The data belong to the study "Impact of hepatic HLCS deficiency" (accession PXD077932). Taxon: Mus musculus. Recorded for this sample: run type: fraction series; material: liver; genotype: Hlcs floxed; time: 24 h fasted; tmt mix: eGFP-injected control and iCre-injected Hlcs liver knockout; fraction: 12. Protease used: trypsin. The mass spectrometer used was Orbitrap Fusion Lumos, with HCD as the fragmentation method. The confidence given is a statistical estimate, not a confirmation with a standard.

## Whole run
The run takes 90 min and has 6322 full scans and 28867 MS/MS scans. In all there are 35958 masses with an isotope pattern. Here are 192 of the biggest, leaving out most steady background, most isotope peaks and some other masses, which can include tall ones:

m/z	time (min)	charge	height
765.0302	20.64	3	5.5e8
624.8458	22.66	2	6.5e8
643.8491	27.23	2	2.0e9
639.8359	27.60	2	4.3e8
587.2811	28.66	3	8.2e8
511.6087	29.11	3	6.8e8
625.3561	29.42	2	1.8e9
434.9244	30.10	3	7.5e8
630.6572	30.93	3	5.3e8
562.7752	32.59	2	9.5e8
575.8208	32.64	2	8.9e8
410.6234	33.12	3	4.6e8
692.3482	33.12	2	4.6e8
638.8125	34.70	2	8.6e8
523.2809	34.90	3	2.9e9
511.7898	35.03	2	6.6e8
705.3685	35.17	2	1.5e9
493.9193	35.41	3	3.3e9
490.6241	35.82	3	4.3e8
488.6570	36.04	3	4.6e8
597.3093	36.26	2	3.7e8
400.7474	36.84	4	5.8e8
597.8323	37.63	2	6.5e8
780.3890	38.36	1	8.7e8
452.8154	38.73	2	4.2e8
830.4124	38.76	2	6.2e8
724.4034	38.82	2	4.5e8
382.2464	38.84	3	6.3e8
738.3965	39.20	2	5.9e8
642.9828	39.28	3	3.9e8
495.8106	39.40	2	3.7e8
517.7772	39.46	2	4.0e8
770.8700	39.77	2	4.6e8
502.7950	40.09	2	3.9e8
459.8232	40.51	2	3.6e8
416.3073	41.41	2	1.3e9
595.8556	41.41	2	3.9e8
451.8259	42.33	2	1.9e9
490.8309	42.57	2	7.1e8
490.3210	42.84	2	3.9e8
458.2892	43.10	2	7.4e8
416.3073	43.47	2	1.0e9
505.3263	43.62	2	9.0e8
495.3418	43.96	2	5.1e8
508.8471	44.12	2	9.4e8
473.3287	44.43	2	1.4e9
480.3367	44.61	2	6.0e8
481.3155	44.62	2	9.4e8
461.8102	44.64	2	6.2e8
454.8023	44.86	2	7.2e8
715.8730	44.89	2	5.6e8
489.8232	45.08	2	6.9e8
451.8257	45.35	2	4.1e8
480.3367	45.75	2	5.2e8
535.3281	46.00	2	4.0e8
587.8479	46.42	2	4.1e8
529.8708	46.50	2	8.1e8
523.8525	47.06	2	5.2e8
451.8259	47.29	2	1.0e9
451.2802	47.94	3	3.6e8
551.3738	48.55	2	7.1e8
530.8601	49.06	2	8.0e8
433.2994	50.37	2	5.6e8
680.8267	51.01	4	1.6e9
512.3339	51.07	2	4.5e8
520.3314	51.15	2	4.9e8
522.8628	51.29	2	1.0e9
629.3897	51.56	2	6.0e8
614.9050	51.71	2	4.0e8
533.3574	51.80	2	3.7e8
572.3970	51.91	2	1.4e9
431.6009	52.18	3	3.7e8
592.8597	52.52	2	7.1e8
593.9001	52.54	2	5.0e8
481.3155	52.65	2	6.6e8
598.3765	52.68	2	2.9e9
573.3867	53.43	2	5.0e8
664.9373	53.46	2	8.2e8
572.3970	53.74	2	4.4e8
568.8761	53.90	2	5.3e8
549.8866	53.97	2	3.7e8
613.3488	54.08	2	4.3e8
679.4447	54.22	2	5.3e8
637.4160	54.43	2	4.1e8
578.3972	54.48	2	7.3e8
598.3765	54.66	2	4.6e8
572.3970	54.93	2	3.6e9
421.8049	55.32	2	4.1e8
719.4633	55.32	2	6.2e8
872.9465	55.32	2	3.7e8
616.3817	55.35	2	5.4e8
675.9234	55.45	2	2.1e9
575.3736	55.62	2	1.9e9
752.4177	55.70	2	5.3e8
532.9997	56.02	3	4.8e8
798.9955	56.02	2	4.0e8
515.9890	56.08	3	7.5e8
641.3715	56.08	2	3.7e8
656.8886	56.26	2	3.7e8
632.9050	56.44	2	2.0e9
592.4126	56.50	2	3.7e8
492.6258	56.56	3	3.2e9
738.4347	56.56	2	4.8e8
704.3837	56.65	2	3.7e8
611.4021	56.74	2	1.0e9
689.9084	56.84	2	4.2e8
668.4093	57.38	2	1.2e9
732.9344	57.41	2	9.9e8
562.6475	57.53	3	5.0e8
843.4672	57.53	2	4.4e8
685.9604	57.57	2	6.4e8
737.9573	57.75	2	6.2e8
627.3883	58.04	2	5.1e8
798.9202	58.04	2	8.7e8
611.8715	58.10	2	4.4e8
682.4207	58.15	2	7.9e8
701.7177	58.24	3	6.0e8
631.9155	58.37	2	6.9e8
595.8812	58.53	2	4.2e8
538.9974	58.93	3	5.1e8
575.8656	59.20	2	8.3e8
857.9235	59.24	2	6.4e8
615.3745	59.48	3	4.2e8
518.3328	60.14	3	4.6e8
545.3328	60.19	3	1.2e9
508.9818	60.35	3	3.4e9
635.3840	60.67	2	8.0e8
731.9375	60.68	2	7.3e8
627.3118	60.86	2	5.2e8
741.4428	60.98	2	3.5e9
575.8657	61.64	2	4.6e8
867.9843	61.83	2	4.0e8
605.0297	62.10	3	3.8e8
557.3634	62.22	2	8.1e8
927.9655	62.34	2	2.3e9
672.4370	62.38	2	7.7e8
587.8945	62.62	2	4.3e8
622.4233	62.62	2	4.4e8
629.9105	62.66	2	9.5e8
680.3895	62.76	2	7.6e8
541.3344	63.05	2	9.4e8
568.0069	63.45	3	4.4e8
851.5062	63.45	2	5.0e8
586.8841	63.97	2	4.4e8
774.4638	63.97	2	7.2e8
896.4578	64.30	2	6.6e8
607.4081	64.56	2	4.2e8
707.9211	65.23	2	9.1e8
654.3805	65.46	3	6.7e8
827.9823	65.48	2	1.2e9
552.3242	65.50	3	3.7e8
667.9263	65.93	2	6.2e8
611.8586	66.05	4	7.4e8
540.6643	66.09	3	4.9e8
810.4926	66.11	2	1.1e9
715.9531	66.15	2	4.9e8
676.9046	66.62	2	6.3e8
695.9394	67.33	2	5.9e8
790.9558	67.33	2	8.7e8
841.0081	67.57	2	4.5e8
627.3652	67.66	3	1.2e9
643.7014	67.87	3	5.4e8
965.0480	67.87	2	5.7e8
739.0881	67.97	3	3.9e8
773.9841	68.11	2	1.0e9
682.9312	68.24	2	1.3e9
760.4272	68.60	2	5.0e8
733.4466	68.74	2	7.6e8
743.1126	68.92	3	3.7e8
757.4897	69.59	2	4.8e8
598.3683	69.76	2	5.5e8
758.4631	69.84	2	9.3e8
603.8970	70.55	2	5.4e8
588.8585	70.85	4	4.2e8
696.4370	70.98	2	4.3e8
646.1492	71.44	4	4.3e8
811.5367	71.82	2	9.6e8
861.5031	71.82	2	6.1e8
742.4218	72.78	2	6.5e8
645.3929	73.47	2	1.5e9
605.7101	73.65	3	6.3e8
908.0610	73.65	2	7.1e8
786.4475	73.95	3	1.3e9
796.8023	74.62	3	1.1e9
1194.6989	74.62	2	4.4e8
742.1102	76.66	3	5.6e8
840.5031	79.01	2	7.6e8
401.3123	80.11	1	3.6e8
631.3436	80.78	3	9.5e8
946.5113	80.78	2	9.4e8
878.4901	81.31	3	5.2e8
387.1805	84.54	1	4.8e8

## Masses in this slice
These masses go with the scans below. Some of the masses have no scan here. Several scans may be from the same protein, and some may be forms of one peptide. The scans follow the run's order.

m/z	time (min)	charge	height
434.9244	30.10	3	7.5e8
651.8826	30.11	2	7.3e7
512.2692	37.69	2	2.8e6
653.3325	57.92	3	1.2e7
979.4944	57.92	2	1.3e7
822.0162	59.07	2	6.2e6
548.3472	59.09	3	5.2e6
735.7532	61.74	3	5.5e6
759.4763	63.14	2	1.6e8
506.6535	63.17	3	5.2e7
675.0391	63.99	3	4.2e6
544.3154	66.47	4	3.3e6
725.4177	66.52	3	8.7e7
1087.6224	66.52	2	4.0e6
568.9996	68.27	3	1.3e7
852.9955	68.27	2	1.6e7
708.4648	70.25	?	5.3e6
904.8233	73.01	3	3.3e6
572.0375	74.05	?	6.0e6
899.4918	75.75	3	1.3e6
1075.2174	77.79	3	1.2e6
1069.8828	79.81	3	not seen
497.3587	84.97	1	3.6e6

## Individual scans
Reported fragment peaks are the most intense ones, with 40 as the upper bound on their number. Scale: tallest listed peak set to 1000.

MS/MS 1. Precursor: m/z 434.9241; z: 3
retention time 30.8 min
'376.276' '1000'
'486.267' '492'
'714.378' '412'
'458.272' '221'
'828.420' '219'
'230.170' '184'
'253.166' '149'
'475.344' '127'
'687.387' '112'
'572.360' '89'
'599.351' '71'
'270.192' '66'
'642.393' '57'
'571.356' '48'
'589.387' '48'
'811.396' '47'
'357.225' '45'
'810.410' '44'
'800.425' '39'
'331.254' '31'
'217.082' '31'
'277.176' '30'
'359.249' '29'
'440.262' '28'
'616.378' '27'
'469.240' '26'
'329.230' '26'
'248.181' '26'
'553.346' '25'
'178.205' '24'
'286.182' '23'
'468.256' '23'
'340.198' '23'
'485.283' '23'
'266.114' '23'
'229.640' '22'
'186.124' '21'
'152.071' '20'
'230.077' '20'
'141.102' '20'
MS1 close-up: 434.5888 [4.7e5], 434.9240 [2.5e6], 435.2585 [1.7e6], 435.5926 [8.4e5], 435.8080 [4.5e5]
Call: LRSEIDNVK(tmt)
Match confidence: 0.99
Other contenders: none in contention
Source protein: Keratin, type II cytoskeletal 1 (KRT1, P04264, Homo sapiens) (or a close relative), a common contaminant
Assignments:
217.082  int(SE)
230.077  int(DN)
230.170  cleaved tag
253.166  b2-NH3
270.192  b2
329.230  a3
340.198  b3-NH3
357.225  b3
359.249  y1-NH3
376.276  y1
458.272  a4
468.256  b4-H2O
469.240  b4-NH3
475.344  y2
486.267  b4
571.356  a5
572.360  y3-NH3
589.387  y3
599.351  b5
687.387  y4-NH3
714.378  b6
800.425  a7
810.410  b7-H2O
811.396  b7-NH3
828.420  b7

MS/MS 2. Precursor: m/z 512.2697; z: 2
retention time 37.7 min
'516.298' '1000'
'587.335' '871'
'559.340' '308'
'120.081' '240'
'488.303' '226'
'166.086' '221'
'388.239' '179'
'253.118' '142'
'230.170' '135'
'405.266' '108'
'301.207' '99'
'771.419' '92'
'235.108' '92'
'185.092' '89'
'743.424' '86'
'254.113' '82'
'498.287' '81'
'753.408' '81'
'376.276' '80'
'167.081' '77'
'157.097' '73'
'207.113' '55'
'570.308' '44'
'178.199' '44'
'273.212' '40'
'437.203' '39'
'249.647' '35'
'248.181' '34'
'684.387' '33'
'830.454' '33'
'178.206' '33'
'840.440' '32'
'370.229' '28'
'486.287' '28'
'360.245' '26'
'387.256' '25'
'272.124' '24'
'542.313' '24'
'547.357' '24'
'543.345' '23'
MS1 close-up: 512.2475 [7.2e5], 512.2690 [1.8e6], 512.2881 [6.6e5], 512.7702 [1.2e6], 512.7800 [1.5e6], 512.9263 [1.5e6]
Call: (tmt)-ASQAPSSF
Match confidence: 0.99
Other contenders: none in contention
Source protein: C-1-tetrahydrofolate synthase, cytoplasmic (Mthfd1, Q922D8)
Assignments:
120.081  immonium F
157.097  int(PS-CO)
166.086  y1
167.081  int(PS-H2O)
185.092  int(PS)
230.170  cleaved tag
235.108  y2-H2O
253.118  y2
254.113  int(PSS-H2O)
272.124  int(PSS)
273.212  a1
301.207  b1
360.245  a2
370.229  b2-H2O
388.239  b2
437.203  y4
488.303  a3
498.287  b3-H2O
516.298  b3
559.340  a4
570.308  b4-NH3
587.335  b4
684.387  b5
743.424  a6
753.408  b6-H2O
771.419  b6
840.440  b7-H2O

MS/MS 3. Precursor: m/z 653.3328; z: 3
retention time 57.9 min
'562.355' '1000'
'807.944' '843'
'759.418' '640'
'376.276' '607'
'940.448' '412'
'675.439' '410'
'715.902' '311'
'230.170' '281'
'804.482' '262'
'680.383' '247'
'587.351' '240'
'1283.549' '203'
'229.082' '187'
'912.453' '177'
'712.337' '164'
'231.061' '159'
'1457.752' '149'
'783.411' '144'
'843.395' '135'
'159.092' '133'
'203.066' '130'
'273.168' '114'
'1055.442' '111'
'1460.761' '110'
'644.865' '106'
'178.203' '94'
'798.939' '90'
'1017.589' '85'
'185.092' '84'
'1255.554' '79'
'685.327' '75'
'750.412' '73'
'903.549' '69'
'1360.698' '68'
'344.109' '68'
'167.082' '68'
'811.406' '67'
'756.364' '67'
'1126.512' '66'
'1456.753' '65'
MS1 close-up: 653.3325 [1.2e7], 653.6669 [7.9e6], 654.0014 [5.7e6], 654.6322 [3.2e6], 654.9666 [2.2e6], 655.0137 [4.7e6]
Call: (ac)-ADDPSAADRNVEIWK(tmt)
Match confidence: 0.99
Other contenders: none in contention
Source protein: Eukaryotic peptide chain release factor subunit 1 (Etf1, Q8BWY3)
Assignments:
159.092  immonium W
167.082  int(PS-H2O)
185.092  int(PS)
203.066  int(DD-CO)
229.082  b2
230.170  cleaved tag
231.061  int(DD)
273.168  y2-NH3++
344.109  b3
376.276  y1
562.355  y2
587.351  y7++
644.865  y8++
675.439  y3
680.383  y9++
715.902  y10++
750.412  y11-H2O++
759.418  y11++
798.939  y12-H2O++
804.482  y4
807.944  y12++
903.549  y5
1017.589  y6
1055.442  b10
1255.554  a12
1283.549  b12

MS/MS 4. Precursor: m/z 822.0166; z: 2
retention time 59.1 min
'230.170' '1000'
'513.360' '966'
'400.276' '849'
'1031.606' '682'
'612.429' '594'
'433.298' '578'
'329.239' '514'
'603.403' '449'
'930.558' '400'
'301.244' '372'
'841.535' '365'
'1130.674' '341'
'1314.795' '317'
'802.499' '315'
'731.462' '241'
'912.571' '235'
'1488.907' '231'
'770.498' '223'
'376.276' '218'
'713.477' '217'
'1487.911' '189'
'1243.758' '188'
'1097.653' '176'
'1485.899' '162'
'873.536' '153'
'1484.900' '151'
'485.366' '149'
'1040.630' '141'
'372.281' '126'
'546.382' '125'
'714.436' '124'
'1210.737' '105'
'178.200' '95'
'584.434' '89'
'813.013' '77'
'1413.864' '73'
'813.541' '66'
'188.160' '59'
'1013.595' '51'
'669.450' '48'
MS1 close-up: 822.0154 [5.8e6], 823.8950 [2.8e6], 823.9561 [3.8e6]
Call: (tmt)-VALVTGAAQGIGK(tmt)
Match confidence: 0.99
Other contenders: none in contention
Source protein: 15-hydroxyprostaglandin dehydrogenase [NAD(+)] (Hpgd, Q8VCC1)
Assignments:
230.170  cleaved tag
301.244  a1
329.239  b1
372.281  a2
376.276  y1
400.276  b2
433.298  y2
485.366  a3
513.360  b3
546.382  y3
584.434  a4
603.403  y4
612.429  b4
713.477  b5
714.436  y5-NH3
731.462  y5
770.498  b6
802.499  y6
813.013  parent-H2O++
813.541  a7
841.535  b7
873.536  y7
912.571  b8
930.558  y8
1013.595  y9-H2O
1031.606  y9
1040.630  b9
1097.653  b10
1130.674  y10
1210.737  b11
1243.758  y11
1314.795  y12

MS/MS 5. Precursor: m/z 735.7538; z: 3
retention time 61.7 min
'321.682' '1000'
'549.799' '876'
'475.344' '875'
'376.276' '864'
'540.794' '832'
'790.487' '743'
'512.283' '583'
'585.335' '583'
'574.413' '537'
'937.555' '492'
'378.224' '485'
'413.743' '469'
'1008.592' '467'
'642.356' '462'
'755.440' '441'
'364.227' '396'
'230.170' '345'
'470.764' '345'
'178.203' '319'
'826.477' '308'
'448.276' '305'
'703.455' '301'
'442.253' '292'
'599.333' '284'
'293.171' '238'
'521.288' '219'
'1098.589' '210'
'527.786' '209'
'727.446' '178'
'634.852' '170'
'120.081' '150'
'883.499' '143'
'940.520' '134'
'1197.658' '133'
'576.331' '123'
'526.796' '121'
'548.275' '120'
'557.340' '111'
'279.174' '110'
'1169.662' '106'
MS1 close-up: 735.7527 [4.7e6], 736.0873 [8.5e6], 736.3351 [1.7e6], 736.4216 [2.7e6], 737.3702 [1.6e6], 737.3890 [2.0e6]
Call: (tmt)-AFHGLAGGTGVAFSEVVK(tmt)
Match confidence: 0.99
Other contenders: none in contention
Source protein: Xylulose kinase (Xylb, Q3TNA1)
Assignments:
120.081  immonium F
230.170  cleaved tag
293.171  b3++
321.682  b4++
376.276  y1
378.224  b5++
413.743  b6++
442.253  b7++
448.276  b2
470.764  b8++
475.344  y2
512.283  b9-H2O++
521.288  b9++
540.794  b10-H2O++
549.799  b10++
557.340  a3
574.413  y3
585.335  b3
599.333  b11++
634.852  b12++
642.356  b4
703.455  y4
727.446  a5
755.440  b5
790.487  y5
826.477  b6
883.499  b7
937.555  y6
940.520  b8
1008.592  y7
1098.589  b10
1169.662  a11
1197.658  b11

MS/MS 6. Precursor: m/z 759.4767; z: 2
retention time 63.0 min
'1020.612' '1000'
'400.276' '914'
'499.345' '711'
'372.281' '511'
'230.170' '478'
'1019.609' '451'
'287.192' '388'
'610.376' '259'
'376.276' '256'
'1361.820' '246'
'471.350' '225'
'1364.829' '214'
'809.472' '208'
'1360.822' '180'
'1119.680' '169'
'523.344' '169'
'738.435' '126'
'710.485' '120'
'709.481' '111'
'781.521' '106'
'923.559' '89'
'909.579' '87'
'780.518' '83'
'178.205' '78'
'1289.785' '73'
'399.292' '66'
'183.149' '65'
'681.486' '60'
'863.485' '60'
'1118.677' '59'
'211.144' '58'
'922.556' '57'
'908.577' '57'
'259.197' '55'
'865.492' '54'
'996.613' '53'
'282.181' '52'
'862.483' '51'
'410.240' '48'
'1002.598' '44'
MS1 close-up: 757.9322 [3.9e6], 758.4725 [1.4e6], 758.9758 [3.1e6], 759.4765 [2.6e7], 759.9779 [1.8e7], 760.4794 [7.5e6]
Call: (tmt)-GIVPLAQSFK(tmt)
Match confidence: 0.99
Other contenders: none in contention
Source protein: Aldo-keto reductase family 1 member C13 (Akr1c13, Q8VC28)
Assignments:
183.149  int(PL-CO)
211.144  int(PL)
230.170  cleaved tag
259.197  a1
282.181  int(PLA)
287.192  b1
372.281  a2
376.276  y1
400.276  b2
410.240  int(PLAQ)
471.350  a3
499.345  b3
523.344  y2
610.376  y3
681.486  a5
709.481  b5
738.435  y4
780.518  b6
809.472  y5
908.577  b7
922.556  y6
1019.609  y7
1118.677  y8

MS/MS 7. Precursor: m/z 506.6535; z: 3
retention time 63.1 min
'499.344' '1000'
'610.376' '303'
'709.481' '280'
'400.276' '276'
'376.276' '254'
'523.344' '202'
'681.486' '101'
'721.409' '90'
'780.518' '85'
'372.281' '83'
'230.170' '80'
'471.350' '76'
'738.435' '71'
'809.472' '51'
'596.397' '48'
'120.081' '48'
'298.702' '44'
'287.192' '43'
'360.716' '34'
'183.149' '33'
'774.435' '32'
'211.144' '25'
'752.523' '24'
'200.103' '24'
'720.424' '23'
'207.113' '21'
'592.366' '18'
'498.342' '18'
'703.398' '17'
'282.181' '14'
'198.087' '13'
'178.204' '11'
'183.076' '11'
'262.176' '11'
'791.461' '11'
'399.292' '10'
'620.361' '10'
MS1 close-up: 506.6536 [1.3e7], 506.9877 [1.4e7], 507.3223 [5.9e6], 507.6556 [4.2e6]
The same neutral mass as scan 6, at another charge and at about the same time. The peaks in common include that scan's b3, b5, b6, y1, y2, y3, y4 and y5.
Call: (tmt)-GIVPLAQSFK(tmt)
Match confidence: 0.99
Other contenders: none in contention
Source protein: Aldo-keto reductase family 1 member C13 (Akr1c13, Q8VC28)
Assignments:
120.081  immonium F
183.149  int(PL-CO)
200.103  int(AQ)
211.144  int(PL)
230.170  cleaved tag
262.176  y2++
282.181  int(PLA)
287.192  b1
360.716  y4-H2O++
372.281  a2
376.276  y1
400.276  b2
471.350  a3
499.344  b3
523.344  y2
592.366  y3-H2O
596.397  b4
610.376  y3
681.486  a5
709.481  b5
720.424  y4-H2O
721.409  y4-NH3
738.435  y4
752.523  a6
780.518  b6
791.461  y5-H2O
809.472  y5

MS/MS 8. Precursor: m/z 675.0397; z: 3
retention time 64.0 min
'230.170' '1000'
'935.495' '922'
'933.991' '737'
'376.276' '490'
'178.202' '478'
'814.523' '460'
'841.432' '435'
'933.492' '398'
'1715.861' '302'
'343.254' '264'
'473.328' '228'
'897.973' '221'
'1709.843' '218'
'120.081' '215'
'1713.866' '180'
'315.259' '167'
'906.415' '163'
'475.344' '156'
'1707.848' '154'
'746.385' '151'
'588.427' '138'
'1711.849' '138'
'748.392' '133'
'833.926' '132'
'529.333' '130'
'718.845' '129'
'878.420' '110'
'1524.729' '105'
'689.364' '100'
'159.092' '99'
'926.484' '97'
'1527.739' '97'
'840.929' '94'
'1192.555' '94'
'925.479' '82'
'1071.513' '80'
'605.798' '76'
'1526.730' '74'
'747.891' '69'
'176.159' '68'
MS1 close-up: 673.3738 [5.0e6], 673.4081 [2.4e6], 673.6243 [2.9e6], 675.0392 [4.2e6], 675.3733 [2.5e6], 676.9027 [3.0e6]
Call: (tmt)-LWC(cam)GC(cam)FRPELVK(tmt)
Match confidence: 0.99
Other contenders: none in contention
Source protein: a variant or close relative of Aldo-keto reductase family 1 member C13 (Akr1c13, Q8VC28)
Assignments:
120.081  immonium F
159.092  immonium W
230.170  cleaved tag
315.259  a1
343.254  b1
376.276  y1
475.344  y2
529.333  b2
588.427  y3
689.364  b3
746.385  b4
747.891  y10++
814.523  y5
840.929  y11++
878.420  a5
906.415  b5
1192.555  b7-NH3

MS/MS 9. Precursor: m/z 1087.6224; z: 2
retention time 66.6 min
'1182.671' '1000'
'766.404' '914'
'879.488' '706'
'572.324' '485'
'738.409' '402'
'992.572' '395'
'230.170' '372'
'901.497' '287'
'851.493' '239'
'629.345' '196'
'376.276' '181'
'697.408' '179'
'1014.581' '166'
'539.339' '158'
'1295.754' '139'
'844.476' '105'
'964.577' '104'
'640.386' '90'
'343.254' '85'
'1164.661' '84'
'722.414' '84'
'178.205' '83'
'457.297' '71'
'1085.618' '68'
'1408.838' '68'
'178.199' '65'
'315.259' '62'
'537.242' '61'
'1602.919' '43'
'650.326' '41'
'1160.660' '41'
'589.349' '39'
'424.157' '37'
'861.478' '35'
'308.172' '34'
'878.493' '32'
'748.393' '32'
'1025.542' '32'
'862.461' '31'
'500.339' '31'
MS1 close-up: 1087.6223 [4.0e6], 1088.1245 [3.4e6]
Call: (tmt)-LNDGHLIPALGFGTYK(tmt)
Match confidence: 0.99
Other contenders: none in contention
Source protein: Aldo-keto reductase family 1 member C13 (Akr1c13, Q8VC28)
Assignments:
230.170  cleaved tag
308.172  int(GHL)
315.259  a1
343.254  b1
376.276  y1
424.157  int(NDGH)
457.297  b2
539.339  y2
572.324  b3
629.345  b4
640.386  y3
697.408  y4
738.409  a5
748.393  b5-H2O
766.404  b5
844.476  y5
851.493  a6
861.478  b6-H2O
862.461  b6-NH3
879.488  b6
901.497  y6
964.577  a7
992.572  b7
1014.581  y7
1085.618  y8
1160.660  b9
1164.661  y9-H2O
1182.671  y9
1295.754  y10
1408.838  y11
1602.919  y13

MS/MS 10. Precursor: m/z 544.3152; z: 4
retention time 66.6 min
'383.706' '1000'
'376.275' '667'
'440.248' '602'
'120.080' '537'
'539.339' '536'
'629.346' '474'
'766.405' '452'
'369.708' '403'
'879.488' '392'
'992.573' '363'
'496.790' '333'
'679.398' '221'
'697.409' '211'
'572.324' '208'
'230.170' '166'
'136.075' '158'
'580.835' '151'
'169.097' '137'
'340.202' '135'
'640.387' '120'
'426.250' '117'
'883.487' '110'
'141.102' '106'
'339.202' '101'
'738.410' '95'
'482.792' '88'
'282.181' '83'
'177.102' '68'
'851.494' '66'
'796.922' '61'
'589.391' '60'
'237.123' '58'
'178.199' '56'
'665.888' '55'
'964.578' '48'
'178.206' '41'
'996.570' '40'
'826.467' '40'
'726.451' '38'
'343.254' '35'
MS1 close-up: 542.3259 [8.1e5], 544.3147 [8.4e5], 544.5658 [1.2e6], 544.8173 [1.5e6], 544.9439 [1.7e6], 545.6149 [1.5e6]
Same neutral mass as scan 9, in a different charge state and at about the same time. The peaks in common include scan 9's b4, b5, b6, b7, y1, y2, y3 and y4.
Call: (tmt)-LNDGHLIPALGFGTYK(tmt)
Match confidence: 0.99
Other contenders: none in contention
Source protein: Aldo-keto reductase family 1 member C13 (Akr1c13, Q8VC28)
Assignments:
120.080  immonium F
136.075  immonium Y
141.102  int(PA-CO)
169.097  int(PA)
230.170  cleaved tag
282.181  int(IPA)
339.202  int(PALG)
340.202  y4-H2O++
343.254  b1
376.275  y1
383.706  b5++
440.248  b6++
496.790  b7++
539.339  y2
572.324  b3
580.835  b9++
629.346  b4
640.387  y3
665.888  b11++
679.398  y4-H2O
697.409  y4
738.410  a5
766.405  b5
826.467  y5-H2O
851.494  a6
879.488  b6
883.487  y6-H2O
964.578  a7
992.573  b7
996.570  y7-H2O

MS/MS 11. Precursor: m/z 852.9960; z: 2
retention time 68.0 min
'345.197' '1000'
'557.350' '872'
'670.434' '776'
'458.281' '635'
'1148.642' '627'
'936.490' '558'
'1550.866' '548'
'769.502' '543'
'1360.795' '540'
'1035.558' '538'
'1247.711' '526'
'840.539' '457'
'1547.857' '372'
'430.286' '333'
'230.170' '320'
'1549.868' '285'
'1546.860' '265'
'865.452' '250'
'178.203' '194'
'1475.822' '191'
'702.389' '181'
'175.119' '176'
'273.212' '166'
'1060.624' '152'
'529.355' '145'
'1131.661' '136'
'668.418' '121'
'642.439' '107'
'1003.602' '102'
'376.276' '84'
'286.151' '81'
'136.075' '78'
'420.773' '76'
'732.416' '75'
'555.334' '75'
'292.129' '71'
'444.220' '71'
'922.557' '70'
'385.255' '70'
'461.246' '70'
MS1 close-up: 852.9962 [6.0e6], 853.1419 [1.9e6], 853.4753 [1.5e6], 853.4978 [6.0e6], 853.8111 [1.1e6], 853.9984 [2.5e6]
Call: (tmt)-DIVLVAYGALGTQR
Match confidence: 0.99
Other contenders: none in contention
Source protein: Aldo-keto reductase family 1 member C13 (Akr1c13, Q8VC28) (or a close relative)
Assignments:
136.075  immonium Y
175.119  y1
230.170  cleaved tag
286.151  y2-NH3
292.129  int(AYG)
345.197  b1
430.286  a2
444.220  y4-NH3
458.281  b2
461.246  y4
529.355  a3
557.350  b3
642.439  a4
670.434  b4
702.389  y7
769.502  b5
840.539  b6
865.452  y8
936.490  y9
1003.602  b7
1035.558  y10
1060.624  b8
1131.661  b9
1148.642  y11
1247.711  y12
1360.795  y13

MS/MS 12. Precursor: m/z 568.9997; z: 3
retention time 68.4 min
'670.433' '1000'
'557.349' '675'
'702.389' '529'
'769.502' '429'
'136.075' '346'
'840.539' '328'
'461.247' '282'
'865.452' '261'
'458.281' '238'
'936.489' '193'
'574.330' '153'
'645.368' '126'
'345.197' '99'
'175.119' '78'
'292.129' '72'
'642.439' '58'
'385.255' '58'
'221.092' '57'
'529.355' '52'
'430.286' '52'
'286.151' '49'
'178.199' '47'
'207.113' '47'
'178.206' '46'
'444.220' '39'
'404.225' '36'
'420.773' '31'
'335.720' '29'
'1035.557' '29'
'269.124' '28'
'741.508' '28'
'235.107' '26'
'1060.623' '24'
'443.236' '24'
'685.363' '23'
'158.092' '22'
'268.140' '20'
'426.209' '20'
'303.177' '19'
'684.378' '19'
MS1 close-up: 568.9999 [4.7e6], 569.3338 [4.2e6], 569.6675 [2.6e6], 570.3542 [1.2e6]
Same neutral mass as scan 11, at another charge and at about the same time. Shared peaks include scan 11's b6, b8, y1, y4, y7, y8, y9 and y10.
Call: (tmt)-DIVLVAYGALGTQR
Match confidence: 0.99
Other contenders: none in contention
Source protein: Aldo-keto reductase family 1 member C13 (Akr1c13, Q8VC28) (or a close relative)
Assignments:
136.075  immonium Y
158.092  y1-NH3
175.119  y1
207.113  int(AY-CO)
221.092  int(YG)
235.107  int(AY)
286.151  y2-NH3
292.129  int(AYG)
303.177  y2
345.197  b1
404.225  y3
430.286  a2
443.236  y4-H2O
444.220  y4-NH3
458.281  b2
461.247  y4
529.355  a3
557.349  b3
574.330  y5
642.439  a4
645.368  y6
670.433  b4
684.378  y7-H2O
685.363  y7-NH3
702.389  y7
741.508  a5
769.502  b5
840.539  b6
865.452  y8
936.489  y9
1035.557  y10
1060.623  b8

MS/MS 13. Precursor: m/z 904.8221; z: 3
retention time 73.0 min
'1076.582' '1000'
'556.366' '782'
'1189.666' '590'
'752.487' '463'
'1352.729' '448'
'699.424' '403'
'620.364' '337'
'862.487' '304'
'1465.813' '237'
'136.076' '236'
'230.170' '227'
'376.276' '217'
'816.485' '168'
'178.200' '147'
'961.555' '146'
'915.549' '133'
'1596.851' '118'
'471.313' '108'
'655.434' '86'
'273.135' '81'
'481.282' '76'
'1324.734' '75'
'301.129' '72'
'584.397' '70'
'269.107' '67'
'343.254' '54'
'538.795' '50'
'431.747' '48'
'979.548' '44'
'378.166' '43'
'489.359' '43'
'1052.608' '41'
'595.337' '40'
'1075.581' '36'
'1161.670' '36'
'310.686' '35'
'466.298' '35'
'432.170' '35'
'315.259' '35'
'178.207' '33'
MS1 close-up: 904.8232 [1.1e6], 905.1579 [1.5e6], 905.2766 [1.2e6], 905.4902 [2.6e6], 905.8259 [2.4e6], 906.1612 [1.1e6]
Call: (tmt)-LQLDYVDLYIMHYPVPM(ox)K(tmt)
Match confidence: 0.99
Other contenders: none in contention
Source protein: Aldo-keto reductase family 1 member C13 (Akr1c13, Q8VC28)
Assignments:
136.076  immonium Y
230.170  cleaved tag
269.107  int(MH)
273.135  int(HY-CO)
301.129  int(HY)
310.686  y3++
315.259  a1
343.254  b1
376.276  y1
378.166  int(DYV)
432.170  int(MHY)
471.313  b2
556.366  y3-CH4SO
584.397  b3
620.364  y3
655.434  y4-CH4SO
699.424  b4
752.487  y5-CH4SO
816.485  y5
862.487  b5
915.549  y6-CH4SO
961.555  b6
979.548  y6
1052.608  y7-CH4SO
1076.582  b7
1161.670  a8
1189.666  b8
1324.734  a9
1352.729  b9
1465.813  b10
1596.851  b11

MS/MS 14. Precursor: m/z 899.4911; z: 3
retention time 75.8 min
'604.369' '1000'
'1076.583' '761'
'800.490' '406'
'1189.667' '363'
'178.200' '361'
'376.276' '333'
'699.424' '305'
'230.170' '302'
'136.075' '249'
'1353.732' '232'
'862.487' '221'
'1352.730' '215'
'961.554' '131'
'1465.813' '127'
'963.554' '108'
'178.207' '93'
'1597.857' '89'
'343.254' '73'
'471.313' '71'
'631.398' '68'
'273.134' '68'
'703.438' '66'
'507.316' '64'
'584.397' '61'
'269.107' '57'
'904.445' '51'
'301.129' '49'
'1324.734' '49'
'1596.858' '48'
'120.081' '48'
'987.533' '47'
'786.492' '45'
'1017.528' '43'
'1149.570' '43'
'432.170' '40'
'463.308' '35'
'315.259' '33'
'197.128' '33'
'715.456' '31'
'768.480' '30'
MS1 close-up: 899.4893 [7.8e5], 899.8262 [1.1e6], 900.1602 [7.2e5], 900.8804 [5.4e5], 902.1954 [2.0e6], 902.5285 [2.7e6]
Relative to scan 13, the neutral mass is about 15.99 Da lighter. The peaks in common include scan 13's b5, b6, b7, b8, b9, b10, b11 and y1. Shifted by that mass: scan 13's y3 to 604.369, y5 to 800.490, y6 to 963.554.
Call: (tmt)-LQLDYVDLYIMHYPVPMK(tmt)
Match confidence: 0.99
Other contenders: none in contention
Source protein: Aldo-keto reductase family 1 member C13 (Akr1c13, Q8VC28)
Assignments:
136.075  immonium Y
197.128  int(PV)
230.170  cleaved tag
269.107  int(MH)
273.134  int(HY-CO)
301.129  int(HY)
315.259  a1
343.254  b1
376.276  y1
432.170  int(MHY)
471.313  b2
507.316  y2
584.397  b3
604.369  y3
699.424  b4
703.438  y4
800.490  y5
862.487  b5
961.554  b6
963.554  y6
1076.583  b7
1189.667  b8
1324.734  a9
1352.730  b9
1353.732  b9 13C
1465.813  b10
1596.858  b11
1597.857  b11 13C

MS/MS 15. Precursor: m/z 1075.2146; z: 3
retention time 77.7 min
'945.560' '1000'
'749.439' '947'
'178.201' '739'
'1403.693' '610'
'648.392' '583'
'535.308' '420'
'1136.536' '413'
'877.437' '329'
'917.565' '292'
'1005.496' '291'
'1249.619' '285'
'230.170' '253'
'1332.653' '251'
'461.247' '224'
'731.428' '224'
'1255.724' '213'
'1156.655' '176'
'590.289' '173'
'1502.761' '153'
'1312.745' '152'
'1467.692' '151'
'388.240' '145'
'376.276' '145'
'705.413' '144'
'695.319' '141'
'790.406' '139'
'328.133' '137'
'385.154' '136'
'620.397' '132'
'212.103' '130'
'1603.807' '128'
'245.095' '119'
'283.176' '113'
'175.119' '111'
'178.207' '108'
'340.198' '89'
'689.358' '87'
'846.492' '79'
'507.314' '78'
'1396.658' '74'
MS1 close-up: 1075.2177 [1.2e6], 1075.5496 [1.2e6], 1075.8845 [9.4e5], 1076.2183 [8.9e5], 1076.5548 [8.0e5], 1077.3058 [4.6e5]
Call: (tmt)-ASFITPVPGGVGPM(ox)TVAM(ox)LMQSTVESAQR
Match confidence: 0.99
Other contenders: none in contention
Source protein: C-1-tetrahydrofolate synthase, cytoplasmic (Mthfd1, Q922D8)
Assignments:
175.119  y1
212.103  int(PGG)
230.170  cleaved tag
245.095  int(PM(ox))
388.240  b2
461.247  y4
507.314  a3
535.308  b3
590.289  y5
620.397  a4
648.392  b4
689.358  y6
731.428  b5-H2O
749.439  b5
790.406  y7
846.492  b6
877.437  y8
917.565  a7
945.560  b7
1005.496  y9
1136.536  y10
1156.655  b10
1249.619  y11
1255.724  b11
1312.745  b12
1332.653  y12-CH4SO
1396.658  y12
1403.693  y13-CH4SO
1467.692  y13
1502.761  y14-CH4SO
1603.807  y15-CH4SO

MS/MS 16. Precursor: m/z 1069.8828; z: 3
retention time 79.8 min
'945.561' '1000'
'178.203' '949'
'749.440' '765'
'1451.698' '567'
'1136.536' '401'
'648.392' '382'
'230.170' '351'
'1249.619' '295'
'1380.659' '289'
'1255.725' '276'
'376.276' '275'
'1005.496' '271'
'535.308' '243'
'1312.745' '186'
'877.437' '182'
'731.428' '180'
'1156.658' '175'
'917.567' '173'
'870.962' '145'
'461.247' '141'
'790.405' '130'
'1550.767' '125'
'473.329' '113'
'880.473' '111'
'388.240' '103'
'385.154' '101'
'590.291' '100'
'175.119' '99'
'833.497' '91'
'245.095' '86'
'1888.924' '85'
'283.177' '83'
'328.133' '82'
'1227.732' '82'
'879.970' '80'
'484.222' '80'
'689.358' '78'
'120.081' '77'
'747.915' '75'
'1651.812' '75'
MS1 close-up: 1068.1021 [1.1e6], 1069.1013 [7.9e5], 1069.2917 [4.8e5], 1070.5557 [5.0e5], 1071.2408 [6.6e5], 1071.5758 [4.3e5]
Against scan 15, this peptide measures about 16.00 Da lighter. The peaks in common include scan 15's y4, y5, y6, y7, y8, y9, y10 and y11. Shifted by that mass: scan 15's y12 to 1380.659, y13 to 1451.698.
Call: (tmt)-ASFITPVPGGVGPM(ox)TVAMLMQSTVESAQR
Match confidence: 0.99
Other contenders: none in contention
Source protein: C-1-tetrahydrofolate synthase, cytoplasmic (Mthfd1, Q922D8)
Assignments:
120.081  immonium F
175.119  y1
230.170  cleaved tag
245.095  int(PM(ox))
388.240  b2
461.247  y4
535.308  b3
590.291  y5
648.392  b4
689.358  y6
731.428  b5-H2O
749.440  b5
790.405  y7
877.437  y8
917.567  a7
945.561  b7
1005.496  y9
1136.536  y10
1156.658  b10
1227.732  a11
1249.619  y11
1255.725  b11
1312.745  b12
1380.659  y12
1451.698  y13
1550.767  y14
1651.812  y15
1888.924  y18-CH4SO

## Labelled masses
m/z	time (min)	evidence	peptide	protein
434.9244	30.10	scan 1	LRSEIDNVK(tmt)	KRT1 of Homo sapiens (or a close relative), a contaminant
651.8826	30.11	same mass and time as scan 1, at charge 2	LRSEIDNVK(tmt)	KRT1 of Homo sapiens (or a close relative), a contaminant
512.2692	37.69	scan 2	(tmt)-ASQAPSSF	Mthfd1
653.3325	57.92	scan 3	(ac)-ADDPSAADRNVEIWK(tmt)	Etf1
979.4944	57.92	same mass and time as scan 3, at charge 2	(ac)-ADDPSAADRNVEIWK(tmt)	Etf1
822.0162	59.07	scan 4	(tmt)-VALVTGAAQGIGK(tmt)	Hpgd
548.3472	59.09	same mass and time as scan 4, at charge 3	(tmt)-VALVTGAAQGIGK(tmt)	Hpgd
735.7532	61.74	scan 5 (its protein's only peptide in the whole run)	(tmt)-AFHGLAGGTGVAFSEVVK(tmt)	Xylb (rests on one peptide)
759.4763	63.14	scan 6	(tmt)-GIVPLAQSFK(tmt)	Akr1c13
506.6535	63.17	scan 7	(tmt)-GIVPLAQSFK(tmt)	Akr1c13
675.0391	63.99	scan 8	(tmt)-LWC(cam)GC(cam)FRPELVK(tmt)	a variant or close relative of Akr1c13
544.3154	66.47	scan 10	(tmt)-LNDGHLIPALGFGTYK(tmt)	Akr1c13
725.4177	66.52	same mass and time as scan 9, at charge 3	(tmt)-LNDGHLIPALGFGTYK(tmt)	Akr1c13
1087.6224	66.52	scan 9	(tmt)-LNDGHLIPALGFGTYK(tmt)	Akr1c13
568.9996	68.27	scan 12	(tmt)-DIVLVAYGALGTQR	Akr1c13 (or a close relative)
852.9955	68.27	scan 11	(tmt)-DIVLVAYGALGTQR	Akr1c13 (or a close relative)
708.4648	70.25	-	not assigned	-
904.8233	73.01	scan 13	(tmt)-LQLDYVDLYIMHYPVPM(ox)K(tmt)	Akr1c13
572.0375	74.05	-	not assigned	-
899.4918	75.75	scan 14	(tmt)-LQLDYVDLYIMHYPVPMK(tmt)	Akr1c13
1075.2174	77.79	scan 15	(tmt)-ASFITPVPGGVGPM(ox)TVAM(ox)LMQSTVESAQR	Mthfd1
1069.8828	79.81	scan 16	(tmt)-ASFITPVPGGVGPM(ox)TVAMLMQSTVESAQR	Mthfd1
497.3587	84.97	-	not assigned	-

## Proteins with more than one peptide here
- Scans 2, 15 and 16: 2 peptides of C-1-tetrahydrofolate synthase, cytoplasmic (Mthfd1, Q922D8). These scans cover residues 265-293 and 805-812 of its 935 residues.
- Scans 6, 7, 8, 9, 10, 11, 12, 13 and 14: 5 peptides of Aldo-keto reductase family 1 member C13 (Akr1c13, Q8VC28) or of its close relatives.